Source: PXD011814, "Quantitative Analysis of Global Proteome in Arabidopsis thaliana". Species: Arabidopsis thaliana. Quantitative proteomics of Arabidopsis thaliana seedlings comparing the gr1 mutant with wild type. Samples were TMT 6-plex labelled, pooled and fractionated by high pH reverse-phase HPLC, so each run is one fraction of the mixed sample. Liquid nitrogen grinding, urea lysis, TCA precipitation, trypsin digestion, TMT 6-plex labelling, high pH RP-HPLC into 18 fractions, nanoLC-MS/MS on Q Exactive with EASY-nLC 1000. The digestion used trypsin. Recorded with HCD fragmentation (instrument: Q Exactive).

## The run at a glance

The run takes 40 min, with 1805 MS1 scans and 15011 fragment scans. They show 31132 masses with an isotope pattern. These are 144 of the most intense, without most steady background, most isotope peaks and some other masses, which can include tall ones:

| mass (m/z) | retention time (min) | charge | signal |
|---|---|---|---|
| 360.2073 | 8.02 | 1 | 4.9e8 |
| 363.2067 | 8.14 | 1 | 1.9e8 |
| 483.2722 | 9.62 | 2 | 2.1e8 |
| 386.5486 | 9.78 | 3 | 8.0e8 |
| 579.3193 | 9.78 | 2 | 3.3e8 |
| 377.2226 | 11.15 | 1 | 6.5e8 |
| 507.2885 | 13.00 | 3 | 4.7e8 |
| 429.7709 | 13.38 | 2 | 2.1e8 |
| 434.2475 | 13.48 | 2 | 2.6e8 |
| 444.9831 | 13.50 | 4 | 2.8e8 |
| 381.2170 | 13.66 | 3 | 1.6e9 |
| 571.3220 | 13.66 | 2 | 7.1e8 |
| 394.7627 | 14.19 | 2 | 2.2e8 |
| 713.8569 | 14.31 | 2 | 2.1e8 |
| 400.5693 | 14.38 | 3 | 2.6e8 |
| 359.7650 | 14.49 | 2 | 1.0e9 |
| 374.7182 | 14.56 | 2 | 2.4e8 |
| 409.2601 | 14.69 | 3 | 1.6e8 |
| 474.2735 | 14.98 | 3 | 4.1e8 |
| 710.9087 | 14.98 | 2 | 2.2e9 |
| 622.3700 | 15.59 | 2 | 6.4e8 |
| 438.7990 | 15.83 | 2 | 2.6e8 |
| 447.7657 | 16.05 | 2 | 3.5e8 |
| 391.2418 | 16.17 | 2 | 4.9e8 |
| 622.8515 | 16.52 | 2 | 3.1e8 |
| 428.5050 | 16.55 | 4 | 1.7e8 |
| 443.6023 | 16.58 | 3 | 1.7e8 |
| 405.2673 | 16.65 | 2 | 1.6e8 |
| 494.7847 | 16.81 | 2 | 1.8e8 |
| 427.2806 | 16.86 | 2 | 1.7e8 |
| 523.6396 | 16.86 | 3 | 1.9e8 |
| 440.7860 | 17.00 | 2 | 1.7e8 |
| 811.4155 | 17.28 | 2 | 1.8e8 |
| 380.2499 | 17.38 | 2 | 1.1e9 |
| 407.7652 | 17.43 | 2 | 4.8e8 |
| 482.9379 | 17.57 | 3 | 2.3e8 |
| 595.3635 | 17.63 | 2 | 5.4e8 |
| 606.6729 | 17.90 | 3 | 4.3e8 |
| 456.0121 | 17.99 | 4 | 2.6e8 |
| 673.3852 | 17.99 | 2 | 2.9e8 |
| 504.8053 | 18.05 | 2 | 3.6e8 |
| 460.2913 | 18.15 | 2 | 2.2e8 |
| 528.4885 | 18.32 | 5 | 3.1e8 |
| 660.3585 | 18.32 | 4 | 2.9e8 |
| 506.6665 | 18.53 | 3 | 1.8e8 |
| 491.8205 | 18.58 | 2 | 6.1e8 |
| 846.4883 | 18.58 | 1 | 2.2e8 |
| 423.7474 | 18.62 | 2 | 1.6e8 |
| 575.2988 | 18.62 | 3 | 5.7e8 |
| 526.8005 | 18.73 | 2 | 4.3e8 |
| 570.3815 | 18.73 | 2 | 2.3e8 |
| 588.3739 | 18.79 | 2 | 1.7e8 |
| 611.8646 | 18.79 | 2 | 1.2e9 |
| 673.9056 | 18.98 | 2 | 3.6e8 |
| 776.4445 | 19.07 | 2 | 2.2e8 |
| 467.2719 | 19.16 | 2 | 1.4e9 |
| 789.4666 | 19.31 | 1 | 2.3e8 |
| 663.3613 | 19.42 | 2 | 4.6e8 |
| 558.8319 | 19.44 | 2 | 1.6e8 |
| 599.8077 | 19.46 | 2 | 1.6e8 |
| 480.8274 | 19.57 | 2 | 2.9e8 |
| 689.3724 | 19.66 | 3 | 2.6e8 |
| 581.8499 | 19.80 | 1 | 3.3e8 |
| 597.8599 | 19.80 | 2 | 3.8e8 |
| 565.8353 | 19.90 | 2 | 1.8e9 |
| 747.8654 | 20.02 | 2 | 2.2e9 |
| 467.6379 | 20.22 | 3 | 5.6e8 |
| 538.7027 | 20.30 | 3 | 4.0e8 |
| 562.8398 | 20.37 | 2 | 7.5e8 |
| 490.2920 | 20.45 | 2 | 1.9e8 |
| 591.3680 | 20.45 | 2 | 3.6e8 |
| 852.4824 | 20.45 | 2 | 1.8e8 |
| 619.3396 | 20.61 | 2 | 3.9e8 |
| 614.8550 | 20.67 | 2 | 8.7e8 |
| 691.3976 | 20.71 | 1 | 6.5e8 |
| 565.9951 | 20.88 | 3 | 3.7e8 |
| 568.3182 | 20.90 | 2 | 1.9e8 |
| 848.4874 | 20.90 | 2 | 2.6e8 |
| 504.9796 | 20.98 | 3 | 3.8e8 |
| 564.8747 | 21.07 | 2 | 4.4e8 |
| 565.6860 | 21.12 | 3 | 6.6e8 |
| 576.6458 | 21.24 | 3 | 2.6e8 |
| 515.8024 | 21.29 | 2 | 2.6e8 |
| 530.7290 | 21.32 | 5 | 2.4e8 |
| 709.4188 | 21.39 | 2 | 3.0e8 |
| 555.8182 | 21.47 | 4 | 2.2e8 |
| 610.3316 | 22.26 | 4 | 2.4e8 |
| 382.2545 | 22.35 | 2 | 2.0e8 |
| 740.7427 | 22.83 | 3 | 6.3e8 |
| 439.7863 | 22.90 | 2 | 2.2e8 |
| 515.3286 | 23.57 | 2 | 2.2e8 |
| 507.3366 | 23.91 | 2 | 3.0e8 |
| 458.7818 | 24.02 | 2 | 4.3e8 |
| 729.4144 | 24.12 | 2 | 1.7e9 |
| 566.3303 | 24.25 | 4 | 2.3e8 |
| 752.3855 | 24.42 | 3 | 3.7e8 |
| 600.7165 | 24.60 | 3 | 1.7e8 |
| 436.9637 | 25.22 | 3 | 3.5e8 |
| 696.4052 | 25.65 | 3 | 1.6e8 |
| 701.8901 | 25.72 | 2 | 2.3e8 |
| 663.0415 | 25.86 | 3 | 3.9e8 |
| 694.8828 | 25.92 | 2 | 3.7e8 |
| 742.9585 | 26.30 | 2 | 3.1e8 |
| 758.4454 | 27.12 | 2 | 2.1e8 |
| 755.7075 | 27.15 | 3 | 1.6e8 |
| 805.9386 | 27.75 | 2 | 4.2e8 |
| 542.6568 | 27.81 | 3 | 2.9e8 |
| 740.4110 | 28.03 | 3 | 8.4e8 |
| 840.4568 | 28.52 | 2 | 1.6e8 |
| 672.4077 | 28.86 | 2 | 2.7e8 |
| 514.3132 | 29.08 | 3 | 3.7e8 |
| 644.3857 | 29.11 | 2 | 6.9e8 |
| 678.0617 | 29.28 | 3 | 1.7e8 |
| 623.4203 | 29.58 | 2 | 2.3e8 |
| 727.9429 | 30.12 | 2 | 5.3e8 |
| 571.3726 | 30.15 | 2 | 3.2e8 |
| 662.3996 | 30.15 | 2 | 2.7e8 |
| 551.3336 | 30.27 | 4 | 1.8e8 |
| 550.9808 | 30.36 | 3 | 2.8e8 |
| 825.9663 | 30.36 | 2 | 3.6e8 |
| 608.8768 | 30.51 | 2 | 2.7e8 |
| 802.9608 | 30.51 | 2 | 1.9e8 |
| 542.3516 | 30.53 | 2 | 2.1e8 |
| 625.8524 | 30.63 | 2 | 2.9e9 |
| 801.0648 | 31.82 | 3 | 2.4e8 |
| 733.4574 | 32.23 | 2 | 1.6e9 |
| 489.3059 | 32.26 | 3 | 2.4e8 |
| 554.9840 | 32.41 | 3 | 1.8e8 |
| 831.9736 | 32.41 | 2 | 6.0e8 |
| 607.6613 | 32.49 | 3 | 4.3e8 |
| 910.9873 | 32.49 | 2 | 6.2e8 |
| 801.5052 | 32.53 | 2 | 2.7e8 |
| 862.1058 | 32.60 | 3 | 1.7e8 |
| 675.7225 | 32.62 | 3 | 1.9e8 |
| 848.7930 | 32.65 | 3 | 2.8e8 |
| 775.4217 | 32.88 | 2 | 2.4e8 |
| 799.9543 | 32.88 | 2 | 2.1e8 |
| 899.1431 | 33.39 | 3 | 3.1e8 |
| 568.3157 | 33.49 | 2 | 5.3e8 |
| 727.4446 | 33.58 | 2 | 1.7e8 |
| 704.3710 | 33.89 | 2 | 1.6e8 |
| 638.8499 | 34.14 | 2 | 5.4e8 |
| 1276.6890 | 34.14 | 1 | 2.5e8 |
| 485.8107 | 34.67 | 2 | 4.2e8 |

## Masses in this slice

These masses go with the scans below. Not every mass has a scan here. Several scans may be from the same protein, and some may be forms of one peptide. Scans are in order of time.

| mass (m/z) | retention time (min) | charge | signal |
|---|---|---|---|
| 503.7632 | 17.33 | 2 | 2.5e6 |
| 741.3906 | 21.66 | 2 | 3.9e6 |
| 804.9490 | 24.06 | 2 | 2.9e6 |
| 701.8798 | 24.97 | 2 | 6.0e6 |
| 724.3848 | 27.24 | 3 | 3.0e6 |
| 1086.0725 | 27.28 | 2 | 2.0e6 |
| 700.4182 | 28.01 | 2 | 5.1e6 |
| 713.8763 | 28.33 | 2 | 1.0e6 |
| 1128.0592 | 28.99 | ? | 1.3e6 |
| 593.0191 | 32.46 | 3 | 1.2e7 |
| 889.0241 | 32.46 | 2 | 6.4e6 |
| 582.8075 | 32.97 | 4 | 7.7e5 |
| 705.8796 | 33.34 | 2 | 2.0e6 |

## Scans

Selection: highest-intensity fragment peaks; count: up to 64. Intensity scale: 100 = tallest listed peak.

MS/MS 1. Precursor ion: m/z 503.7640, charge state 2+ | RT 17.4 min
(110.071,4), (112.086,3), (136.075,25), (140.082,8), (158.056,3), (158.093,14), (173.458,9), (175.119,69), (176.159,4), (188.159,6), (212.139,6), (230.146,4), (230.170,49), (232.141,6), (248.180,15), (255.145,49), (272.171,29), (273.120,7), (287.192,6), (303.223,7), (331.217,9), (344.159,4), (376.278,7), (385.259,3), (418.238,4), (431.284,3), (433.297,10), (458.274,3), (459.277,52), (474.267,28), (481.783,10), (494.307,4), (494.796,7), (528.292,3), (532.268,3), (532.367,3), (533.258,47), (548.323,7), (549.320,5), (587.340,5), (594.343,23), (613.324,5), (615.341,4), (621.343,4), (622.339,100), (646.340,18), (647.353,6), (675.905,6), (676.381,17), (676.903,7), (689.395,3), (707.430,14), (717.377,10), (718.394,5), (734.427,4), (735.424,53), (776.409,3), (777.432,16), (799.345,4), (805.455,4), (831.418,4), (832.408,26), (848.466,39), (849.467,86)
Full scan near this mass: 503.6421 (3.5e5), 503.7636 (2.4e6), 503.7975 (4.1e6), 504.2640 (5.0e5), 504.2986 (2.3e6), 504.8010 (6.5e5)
ID: [+229.1629]-GMDLADR
P(correct): 0.99
Close rivals: -
From: N-terminal acetyltransferase A complex auxiliary subunit NAA15 (NAA15, Q8VZM1)
Peaks accounted for: 175.119 (y1); 474.267 (y4); 287.192 (b1); 418.238 (b2); 533.258 (b3); 646.340 (b4); 717.377 (b5); 832.408 (b6); 158.093 (y1-NH3); 273.120 (y2-NH3); 344.159 (y3-NH3); 112.086 (imm R-NH3); 230.170 (intact tag)

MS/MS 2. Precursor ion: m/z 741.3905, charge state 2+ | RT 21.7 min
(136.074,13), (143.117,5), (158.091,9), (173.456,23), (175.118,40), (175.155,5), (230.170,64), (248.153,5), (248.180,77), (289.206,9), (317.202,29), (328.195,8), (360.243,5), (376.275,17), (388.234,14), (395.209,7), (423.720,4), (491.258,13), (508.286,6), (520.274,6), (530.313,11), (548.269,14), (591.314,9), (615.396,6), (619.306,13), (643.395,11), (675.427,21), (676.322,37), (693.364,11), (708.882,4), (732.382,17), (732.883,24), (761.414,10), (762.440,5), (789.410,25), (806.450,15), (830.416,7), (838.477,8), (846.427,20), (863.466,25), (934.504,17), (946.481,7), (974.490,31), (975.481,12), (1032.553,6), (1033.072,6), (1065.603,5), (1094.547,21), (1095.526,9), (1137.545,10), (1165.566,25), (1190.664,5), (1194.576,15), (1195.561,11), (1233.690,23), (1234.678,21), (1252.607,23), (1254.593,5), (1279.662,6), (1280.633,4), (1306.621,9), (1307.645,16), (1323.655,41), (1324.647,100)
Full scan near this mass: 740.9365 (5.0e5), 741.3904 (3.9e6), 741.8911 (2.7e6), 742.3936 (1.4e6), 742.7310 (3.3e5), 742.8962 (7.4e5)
ID: [+229.1629]-SAC[+57.0215]AGLGQYGIR
P(correct): 0.99
Close rivals: -
From: Short-chain dehydrogenase reductase 4 (SDR4, F4J2Z7)
Peaks accounted for: 175.118 (y1); 508.286 (y4); 693.364 (y6); 806.450 (y7); 863.466 (y8); 934.504 (y9); 1094.547 (y10); 1165.566 (y11); 317.202 (b1); 388.234 (b2); 548.269 (b3); 619.306 (b4); 676.322 (b5); 789.410 (b6); 846.427 (b7); 974.490 (b8); 1137.545 (b9); 1194.576 (b10); 1307.645 (b11); 158.091 (y1-NH3); 328.195 (y3-NH3); 491.258 (y4-NH3); 395.209 (y7-NH3++); 423.720 (y8-NH3++); 289.206 (a1); 360.243 (a2); 520.274 (a3); 591.314 (a4); 761.414 (a6); 1279.662 (a11); 732.382 (precursor-H2O++); 732.883 (precursor-NH3++); 136.074 (imm Y); 230.170 (intact tag)

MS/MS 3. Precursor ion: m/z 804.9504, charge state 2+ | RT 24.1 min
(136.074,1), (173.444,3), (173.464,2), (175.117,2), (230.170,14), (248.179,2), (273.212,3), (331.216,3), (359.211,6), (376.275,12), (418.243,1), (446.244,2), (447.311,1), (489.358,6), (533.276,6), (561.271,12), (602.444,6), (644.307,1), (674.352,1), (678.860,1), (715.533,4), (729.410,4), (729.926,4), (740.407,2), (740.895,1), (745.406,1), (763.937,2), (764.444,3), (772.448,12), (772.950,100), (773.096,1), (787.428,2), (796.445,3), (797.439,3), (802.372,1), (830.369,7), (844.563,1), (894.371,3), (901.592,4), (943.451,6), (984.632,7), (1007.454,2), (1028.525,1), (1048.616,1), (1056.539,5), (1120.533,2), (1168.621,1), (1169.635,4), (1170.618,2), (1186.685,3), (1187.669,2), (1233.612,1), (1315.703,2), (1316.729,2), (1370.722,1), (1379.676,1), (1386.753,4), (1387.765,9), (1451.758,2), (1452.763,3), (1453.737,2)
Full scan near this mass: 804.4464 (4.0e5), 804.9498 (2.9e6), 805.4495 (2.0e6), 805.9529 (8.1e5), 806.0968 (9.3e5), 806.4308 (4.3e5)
ID: [+229.1629]-ESDM[+15.9949]GEILLK[+229.1629]
P(correct): 0.99
Close rivals: -
From: hypothetical protein (AT9943_LOCUS14711, A0A7G2EX33)
Peaks accounted for: 376.275 (y1); 489.358 (y2); 602.444 (y3); 715.533 (y4); 844.563 (y5); 901.592 (y6); 1048.616 (y7); 359.211 (b1); 446.244 (b2); 561.271 (b3); 894.371 (b6); 1007.454 (b7); 1120.533 (b8); 1233.612 (b9); 984.632 (y7-CH4SO); 1186.685 (y9-CH4SO); 644.307 (b4-CH4SO); 830.369 (b6-CH4SO); 943.451 (b7-CH4SO); 1056.539 (b8-CH4SO); 331.216 (a1); 418.243 (a2); 533.276 (a3); 772.950 (precursor-CH4SO++); 796.445 (precursor-NH3++); 230.170 (intact tag)

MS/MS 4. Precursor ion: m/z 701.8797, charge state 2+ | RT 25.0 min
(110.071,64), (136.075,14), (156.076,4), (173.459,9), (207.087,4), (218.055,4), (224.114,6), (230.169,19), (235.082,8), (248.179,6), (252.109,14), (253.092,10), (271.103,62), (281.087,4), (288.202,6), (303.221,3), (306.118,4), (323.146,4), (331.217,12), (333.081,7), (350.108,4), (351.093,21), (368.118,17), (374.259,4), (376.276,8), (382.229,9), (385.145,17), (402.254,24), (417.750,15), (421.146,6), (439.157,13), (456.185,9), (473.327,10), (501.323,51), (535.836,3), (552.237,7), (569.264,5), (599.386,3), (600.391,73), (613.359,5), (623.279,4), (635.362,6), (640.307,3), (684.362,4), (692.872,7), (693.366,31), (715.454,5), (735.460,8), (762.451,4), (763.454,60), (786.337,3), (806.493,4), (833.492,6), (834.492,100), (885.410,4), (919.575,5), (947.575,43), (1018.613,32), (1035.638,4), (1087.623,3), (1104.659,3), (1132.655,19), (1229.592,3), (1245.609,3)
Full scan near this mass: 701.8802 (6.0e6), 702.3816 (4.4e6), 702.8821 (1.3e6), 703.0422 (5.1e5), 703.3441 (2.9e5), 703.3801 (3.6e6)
ID: [+229.1629]-TAVVYALANHD
P(correct): 0.99
Close rivals: -
From: 1,4-alpha-glucan-branching enzyme 2-2, chloroplastic/amyloplastic (SBE2.2, Q9LZS3)
Peaks accounted for: 271.103 (y2); 385.145 (y3); 456.185 (y4); 569.264 (y5); 640.307 (y6); 331.217 (b1); 402.254 (b2); 501.323 (b3); 600.391 (b4); 763.454 (b5); 834.492 (b6); 947.575 (b7); 1018.613 (b8); 1132.655 (b9); 635.362 (b10++); 253.092 (y2-H2O); 368.118 (y3-NH3); 439.157 (y4-NH3); 552.237 (y5-NH3); 623.279 (y6-NH3); 786.337 (y7-NH3); 885.410 (y8-NH3); 303.221 (a1); 374.259 (a2); 473.327 (a3); 735.460 (a5); 806.493 (a6); 919.575 (a7); 1104.659 (a9); 692.872 (precursor-H2O++); 693.366 (precursor-NH3++); 224.114 (int. NH-CO); 252.109 (int. NH); 323.146 (int. ANH); 110.071 (imm H); 136.075 (imm Y); 230.169 (intact tag)

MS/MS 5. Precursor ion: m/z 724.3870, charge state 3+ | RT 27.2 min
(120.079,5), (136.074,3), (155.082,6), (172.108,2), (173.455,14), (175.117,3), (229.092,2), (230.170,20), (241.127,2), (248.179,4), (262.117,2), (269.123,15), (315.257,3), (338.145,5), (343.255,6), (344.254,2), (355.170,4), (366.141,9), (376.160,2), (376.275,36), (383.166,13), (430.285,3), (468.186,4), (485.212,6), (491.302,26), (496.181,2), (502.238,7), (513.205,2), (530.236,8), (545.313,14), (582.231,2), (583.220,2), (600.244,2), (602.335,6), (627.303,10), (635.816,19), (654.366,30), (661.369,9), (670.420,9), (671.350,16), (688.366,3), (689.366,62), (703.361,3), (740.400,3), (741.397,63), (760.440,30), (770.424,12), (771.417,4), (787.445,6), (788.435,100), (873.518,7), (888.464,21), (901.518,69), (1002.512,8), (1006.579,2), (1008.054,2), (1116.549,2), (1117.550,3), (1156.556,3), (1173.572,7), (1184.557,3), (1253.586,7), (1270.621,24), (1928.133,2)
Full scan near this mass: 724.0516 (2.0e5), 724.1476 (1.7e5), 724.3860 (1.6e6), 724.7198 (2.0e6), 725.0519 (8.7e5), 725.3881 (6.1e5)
ID: [+229.1629]-LSDGSVIPGNNFSYDK[+229.1629]
P(correct): 0.99
Close rivals: -
From: 1,4-alpha-glucan-branching enzyme 2-2, chloroplastic/amyloplastic (SBE2.2, Q9LZS3)
Peaks accounted for: 376.275 (y1); 491.302 (y2); 654.366 (y3); 741.397 (y4); 888.464 (y5); 1002.512 (y6); 1116.549 (y7); 1173.572 (y8); 1270.621 (y9); 635.816 (y9++); 343.255 (b1); 430.285 (b2); 545.313 (b3); 602.335 (b4); 689.366 (b5); 788.435 (b6); 901.518 (b7); 1156.556 (y8-NH3); 627.303 (y9-NH3++); 671.350 (b5-H2O); 770.424 (b6-H2O); 315.257 (a1); 661.369 (a5); 760.440 (a6); 873.518 (a7); 155.082 (int. PG); 229.092 (int. NN); 262.117 (int. NF); 269.123 (int. PGN); 376.160 (int. NNF); 383.166 (int. PGNN); 530.236 (int. PGNNF); 120.079 (imm F); 136.074 (imm Y); 230.170 (intact tag); 1117.550 (y7 isotope)

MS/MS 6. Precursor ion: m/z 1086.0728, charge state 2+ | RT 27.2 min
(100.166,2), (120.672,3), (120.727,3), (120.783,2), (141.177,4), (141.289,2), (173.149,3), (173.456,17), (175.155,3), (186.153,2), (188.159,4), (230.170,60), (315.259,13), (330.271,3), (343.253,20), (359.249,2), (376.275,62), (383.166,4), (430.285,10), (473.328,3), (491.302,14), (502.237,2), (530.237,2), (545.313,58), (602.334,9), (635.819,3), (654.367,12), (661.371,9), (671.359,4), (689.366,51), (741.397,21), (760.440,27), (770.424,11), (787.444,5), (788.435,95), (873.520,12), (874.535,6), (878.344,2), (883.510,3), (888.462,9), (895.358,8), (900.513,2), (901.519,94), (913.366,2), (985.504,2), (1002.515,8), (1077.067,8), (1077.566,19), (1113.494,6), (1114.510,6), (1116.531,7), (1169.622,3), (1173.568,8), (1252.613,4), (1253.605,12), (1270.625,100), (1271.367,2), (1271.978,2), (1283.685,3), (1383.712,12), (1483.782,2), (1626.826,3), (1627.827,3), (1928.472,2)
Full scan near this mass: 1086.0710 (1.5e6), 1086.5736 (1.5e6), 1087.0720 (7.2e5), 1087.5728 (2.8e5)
The same neutral mass as scan 5, at another charge and at about the same time. Shared peaks include scan 5's y2, y3, y4, y5, y6, y8, y9 and y9++.
ID: [+229.1629]-LSDGSVIPGNNFSYDK[+229.1629]
P(correct): 0.99
Close rivals: -
From: 1,4-alpha-glucan-branching enzyme 2-2, chloroplastic/amyloplastic (SBE2.2, Q9LZS3)
Peaks accounted for: 376.275 (y1); 491.302 (y2); 654.367 (y3); 741.397 (y4); 888.462 (y5); 1002.515 (y6); 1173.568 (y8); 1270.625 (y9); 635.819 (y9++); 1383.712 (y10); 1626.826 (y13); 343.253 (b1); 430.285 (b2); 545.313 (b3); 602.334 (b4); 689.366 (b5); 788.435 (b6); 901.519 (b7); 1283.685 (b11); 359.249 (y1-NH3); 1252.613 (y9-H2O); 1253.605 (y9-NH3); 671.359 (b5-H2O); 770.424 (b6-H2O); 883.510 (b7-H2O); 315.259 (a1); 661.371 (a5); 760.440 (a6); 873.520 (a7); 1077.067 (precursor-H2O++); 1077.566 (precursor-NH3++); 383.166 (int. PGNN); 530.237 (int. PGNNF); 230.170 (intact tag); 1627.827 (y13 isotope)

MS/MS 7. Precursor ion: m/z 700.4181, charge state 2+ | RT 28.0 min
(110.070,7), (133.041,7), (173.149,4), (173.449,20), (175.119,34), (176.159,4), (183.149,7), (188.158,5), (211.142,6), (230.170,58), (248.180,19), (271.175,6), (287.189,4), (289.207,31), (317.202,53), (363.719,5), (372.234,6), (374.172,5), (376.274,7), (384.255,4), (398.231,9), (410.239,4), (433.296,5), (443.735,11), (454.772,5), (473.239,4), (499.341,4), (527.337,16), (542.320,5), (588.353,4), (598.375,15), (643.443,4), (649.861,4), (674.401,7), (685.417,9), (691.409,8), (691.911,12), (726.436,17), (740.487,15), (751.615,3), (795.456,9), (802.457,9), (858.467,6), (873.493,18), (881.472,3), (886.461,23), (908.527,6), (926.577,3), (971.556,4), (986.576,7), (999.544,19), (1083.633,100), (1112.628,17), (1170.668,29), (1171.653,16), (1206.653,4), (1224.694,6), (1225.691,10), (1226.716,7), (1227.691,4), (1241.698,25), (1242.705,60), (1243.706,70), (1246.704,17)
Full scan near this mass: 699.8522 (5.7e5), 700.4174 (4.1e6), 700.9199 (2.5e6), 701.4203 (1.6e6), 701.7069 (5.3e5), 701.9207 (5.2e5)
ID: [+229.1629]-SPLAQC[+57.0215]LLIR
P(correct): 0.99
Close rivals: -
From: Coatomer subunit gamma (At4g34450, Q0WW26)
Peaks accounted for: 175.119 (y1); 674.401 (y5); 802.457 (y6); 873.493 (y7); 986.576 (y8); 1083.633 (y9); 542.320 (y9++); 317.202 (b1); 527.337 (b3); 598.375 (b4); 726.436 (b5); 886.461 (b6); 999.544 (b7); 1112.628 (b8); 271.175 (y2-NH3); 384.255 (y3-NH3); 289.207 (a1); 499.341 (a3); 858.467 (a6); 971.556 (a7); 691.409 (precursor-H2O++); 691.911 (precursor-NH3++); 183.149 (int. PL-CO); 211.142 (int. PL); 410.239 (int. PLAQ); 133.041 (imm C(cam)); 230.170 (intact tag)

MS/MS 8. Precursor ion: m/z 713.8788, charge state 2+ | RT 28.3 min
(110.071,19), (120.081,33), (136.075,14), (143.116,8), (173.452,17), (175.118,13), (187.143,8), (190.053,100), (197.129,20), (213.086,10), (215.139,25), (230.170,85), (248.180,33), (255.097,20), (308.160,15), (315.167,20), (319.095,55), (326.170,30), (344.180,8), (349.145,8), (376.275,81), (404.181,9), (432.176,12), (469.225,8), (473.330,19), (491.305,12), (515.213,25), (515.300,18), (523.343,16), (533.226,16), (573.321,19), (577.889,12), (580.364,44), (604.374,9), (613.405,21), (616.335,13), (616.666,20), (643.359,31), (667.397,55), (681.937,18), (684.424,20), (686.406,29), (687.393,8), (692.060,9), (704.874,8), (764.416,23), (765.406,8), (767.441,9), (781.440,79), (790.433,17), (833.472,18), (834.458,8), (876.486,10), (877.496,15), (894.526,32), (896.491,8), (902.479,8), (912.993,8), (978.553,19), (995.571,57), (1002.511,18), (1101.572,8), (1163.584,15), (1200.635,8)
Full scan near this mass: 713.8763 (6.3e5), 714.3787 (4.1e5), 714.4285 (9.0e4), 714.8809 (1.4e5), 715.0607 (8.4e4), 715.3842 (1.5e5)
ID: [+42.0106]-M[+15.9949]EITLNSGFK[+229.1629]
P(correct): 0.99
Close rivals: -
From: Putative NADPH dependent mannose 6-phosphate reductase (Q8LD92)
Peaks accounted for: 376.275 (y1); 523.343 (y2); 580.364 (y3); 667.397 (y4); 781.440 (y5); 894.526 (y6); 995.571 (y7); 190.053 (b1); 319.095 (b2); 432.176 (b3); 533.226 (b4); 764.416 (y5-NH3); 877.496 (y6-NH3); 255.097 (b2-CH4SO); 469.225 (b4-CH4SO); 515.213 (b4-H2O); 404.181 (a3); 704.874 (precursor-H2O++); 187.143 (int. IT-CO); 197.129 (int. IT-H2O); 215.139 (int. IT); 315.167 (int. LNS); 326.170 (int. EIT-H2O); 344.180 (int. EIT); 120.081 (imm F); 230.170 (intact tag)

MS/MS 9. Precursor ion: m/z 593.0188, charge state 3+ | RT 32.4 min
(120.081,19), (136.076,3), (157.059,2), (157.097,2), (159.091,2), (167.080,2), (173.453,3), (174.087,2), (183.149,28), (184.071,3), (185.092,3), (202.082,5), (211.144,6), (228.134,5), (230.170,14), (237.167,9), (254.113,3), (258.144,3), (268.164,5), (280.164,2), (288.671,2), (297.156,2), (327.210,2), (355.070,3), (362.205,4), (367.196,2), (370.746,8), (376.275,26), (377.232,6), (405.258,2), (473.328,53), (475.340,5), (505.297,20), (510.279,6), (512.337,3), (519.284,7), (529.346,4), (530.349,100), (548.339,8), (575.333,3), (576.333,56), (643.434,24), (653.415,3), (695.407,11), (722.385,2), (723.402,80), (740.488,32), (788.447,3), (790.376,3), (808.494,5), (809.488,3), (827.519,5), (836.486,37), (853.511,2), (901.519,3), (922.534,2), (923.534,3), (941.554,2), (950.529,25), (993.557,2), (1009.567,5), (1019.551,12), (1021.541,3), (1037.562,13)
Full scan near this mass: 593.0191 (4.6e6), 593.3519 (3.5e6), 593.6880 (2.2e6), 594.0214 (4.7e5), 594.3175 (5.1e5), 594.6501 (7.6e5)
ID: [+229.1629]-FQAFLNSPIGPK[+229.1629]
P(correct): 0.99
Close rivals: -
From: Mitochondrial pyruvate carrier 1 (MPC1, Q949R9)
Peaks accounted for: 376.275 (y1); 473.328 (y2); 237.167 (y2++); 530.349 (y3); 643.434 (y4); 740.488 (y5); 370.746 (y5++); 827.519 (y6); 941.554 (y7); 505.297 (b2); 576.333 (b3); 723.402 (b4); 836.486 (b5); 950.529 (b6); 1037.562 (b7); 512.337 (y3-H2O); 405.258 (y6-H2O++); 1019.551 (b7-H2O); 548.339 (a3); 695.407 (a4); 808.494 (a5); 922.534 (a6); 1009.567 (a7); 157.097 (int. SP-CO); 167.080 (int. SP-H2O); 174.087 (int. NS-CO); 183.149 (int. PI-CO); 184.071 (int. NS-H2O); 185.092 (int. SP); 202.082 (int. NS); 211.144 (int. PI); 228.134 (int. LN); 268.164 (int. PIG); 120.081 (imm F); 230.170 (intact tag)

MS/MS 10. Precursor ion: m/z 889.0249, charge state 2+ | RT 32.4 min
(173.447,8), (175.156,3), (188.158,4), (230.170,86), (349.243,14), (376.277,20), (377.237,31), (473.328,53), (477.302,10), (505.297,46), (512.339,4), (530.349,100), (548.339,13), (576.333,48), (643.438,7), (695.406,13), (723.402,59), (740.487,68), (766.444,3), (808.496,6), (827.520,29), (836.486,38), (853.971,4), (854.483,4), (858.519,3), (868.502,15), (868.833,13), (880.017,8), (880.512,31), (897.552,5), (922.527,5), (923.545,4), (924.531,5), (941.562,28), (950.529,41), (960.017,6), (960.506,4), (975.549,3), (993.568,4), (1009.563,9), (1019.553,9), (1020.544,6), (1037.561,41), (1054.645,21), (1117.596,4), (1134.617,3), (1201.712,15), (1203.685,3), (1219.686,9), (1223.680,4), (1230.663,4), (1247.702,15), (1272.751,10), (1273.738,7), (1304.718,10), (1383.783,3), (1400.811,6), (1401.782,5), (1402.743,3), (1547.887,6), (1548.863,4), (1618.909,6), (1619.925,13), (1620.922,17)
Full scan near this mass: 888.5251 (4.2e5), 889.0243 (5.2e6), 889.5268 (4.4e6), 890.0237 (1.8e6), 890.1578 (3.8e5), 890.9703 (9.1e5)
Same neutral mass as scan 9, at another charge and at about the same time. Recurring here: scan 9's b7, y1, y2, y3, y4, y5, y6 and y7.
ID: [+229.1629]-FQAFLNSPIGPK[+229.1629]
P(correct): 0.99
Close rivals: -
From: Mitochondrial pyruvate carrier 1 (MPC1, Q949R9)
Peaks accounted for: 376.277 (y1); 473.328 (y2); 530.349 (y3); 643.438 (y4); 740.487 (y5); 827.520 (y6); 941.562 (y7); 1054.645 (y8); 1201.712 (y9); 1272.751 (y10); 1400.811 (y11); 377.237 (b1); 505.297 (b2); 576.333 (b3); 723.402 (b4); 836.486 (b5); 950.529 (b6); 1037.561 (b7); 1134.617 (b8); 1247.702 (b9); 1304.718 (b10); 1401.782 (b11); 512.339 (y3-H2O); 923.545 (y7-H2O); 924.531 (y7-NH3); 1019.553 (b7-H2O); 1020.544 (b7-NH3); 1117.596 (b8-NH3); 1230.663 (b9-NH3); 349.243 (a1); 477.302 (a2); 548.339 (a3); 695.406 (a4); 808.496 (a5); 1009.563 (a7); 880.017 (precursor-H2O++); 880.512 (precursor-NH3++); 230.170 (intact tag)

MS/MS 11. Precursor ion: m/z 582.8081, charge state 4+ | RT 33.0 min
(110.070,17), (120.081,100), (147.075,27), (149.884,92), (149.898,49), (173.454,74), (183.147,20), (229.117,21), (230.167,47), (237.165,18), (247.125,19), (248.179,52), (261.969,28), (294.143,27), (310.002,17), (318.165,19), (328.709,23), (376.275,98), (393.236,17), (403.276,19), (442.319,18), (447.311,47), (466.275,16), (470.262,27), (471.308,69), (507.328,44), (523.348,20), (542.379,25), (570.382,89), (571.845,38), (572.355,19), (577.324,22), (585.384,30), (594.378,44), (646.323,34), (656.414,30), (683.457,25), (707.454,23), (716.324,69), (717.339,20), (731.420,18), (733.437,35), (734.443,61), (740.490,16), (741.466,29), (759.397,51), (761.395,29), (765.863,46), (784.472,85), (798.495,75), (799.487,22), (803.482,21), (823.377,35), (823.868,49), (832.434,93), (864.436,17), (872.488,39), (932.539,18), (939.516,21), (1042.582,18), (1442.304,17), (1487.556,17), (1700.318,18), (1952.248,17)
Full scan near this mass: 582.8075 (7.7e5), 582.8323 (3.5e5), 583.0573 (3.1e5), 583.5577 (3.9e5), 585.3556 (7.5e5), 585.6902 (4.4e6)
ID: no reliable match

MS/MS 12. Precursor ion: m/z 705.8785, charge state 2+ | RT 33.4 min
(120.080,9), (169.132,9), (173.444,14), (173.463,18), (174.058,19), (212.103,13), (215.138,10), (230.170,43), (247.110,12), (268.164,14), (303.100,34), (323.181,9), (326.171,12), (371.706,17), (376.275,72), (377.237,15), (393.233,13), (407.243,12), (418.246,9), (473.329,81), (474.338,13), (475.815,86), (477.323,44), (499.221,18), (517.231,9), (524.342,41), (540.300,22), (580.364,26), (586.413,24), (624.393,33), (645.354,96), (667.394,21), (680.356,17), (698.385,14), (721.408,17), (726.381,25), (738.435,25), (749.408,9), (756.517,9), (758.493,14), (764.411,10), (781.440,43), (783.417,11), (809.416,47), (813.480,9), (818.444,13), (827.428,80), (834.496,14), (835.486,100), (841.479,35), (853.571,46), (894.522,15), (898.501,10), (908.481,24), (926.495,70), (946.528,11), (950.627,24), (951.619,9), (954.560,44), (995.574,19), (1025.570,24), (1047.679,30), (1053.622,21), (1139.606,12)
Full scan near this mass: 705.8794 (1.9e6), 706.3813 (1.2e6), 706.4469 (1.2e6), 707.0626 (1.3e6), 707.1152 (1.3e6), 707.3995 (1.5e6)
Relative to scan 8, this peptide measures about 16.00 Da lighter. The peaks in common include scan 8's y1, y3, y4, y5, y6 and y7. Shifted by that mass: scan 8's b1 to 174.058, b2 to 303.100, b4 to 517.231.
ID: [+42.0106]-MEITLNSGFK[+229.1629]
P(correct): 0.99
Close rivals: -
From: Putative NADPH dependent mannose 6-phosphate reductase (Q8LD92)
Peaks accounted for: 376.275 (y1); 580.364 (y3); 667.394 (y4); 781.440 (y5); 894.522 (y6); 995.574 (y7); 174.058 (b1); 303.100 (b2); 517.231 (b4); 764.411 (y5-NH3); 499.221 (b4-H2O); 120.080 (imm F); 230.170 (intact tag)

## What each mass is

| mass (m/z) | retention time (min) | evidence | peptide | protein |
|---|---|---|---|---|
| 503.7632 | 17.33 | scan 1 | [+229.1629]-GMDLADR | NAA15 |
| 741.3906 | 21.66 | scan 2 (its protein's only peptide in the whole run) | [+229.1629]-SAC[+57.0215]AGLGQYGIR | SDR4 (rests on one peptide) |
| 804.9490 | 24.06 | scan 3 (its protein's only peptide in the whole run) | [+229.1629]-ESDM[+15.9949]GEILLK[+229.1629] | hypothetical protein (A0A7G2EX33) (rests on one peptide) |
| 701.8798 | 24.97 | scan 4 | [+229.1629]-TAVVYALANHD | SBE2.2 |
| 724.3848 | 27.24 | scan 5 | [+229.1629]-LSDGSVIPGNNFSYDK[+229.1629] | SBE2.2 |
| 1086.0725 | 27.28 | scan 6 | [+229.1629]-LSDGSVIPGNNFSYDK[+229.1629] | SBE2.2 |
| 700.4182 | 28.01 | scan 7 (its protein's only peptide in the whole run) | [+229.1629]-SPLAQC[+57.0215]LLIR | At4g34450 (rests on one peptide) |
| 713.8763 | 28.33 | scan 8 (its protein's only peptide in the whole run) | [+42.0106]-M[+15.9949]EITLNSGFK[+229.1629] | Putative NADPH dependent mannose 6-phosphate reductase (Q8LD92) (rests on one peptide) |
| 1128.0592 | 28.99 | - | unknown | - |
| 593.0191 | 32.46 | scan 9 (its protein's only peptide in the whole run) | [+229.1629]-FQAFLNSPIGPK[+229.1629] | MPC1 (rests on one peptide) |
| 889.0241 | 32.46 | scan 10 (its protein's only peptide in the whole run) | [+229.1629]-FQAFLNSPIGPK[+229.1629] | MPC1 (rests on one peptide) |
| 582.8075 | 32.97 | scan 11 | unknown | - |
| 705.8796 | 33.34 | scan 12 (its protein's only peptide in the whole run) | [+42.0106]-MEITLNSGFK[+229.1629] | Putative NADPH dependent mannose 6-phosphate reductase (Q8LD92) (rests on one peptide) |

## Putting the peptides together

- Scans 4, 5 and 6: 2 peptides of 1,4-alpha-glucan-branching enzyme 2-2, chloroplastic/amyloplastic (SBE2.2, Q9LZS3). These scans cover residues 651-666 and 795-805 of its 805 residues.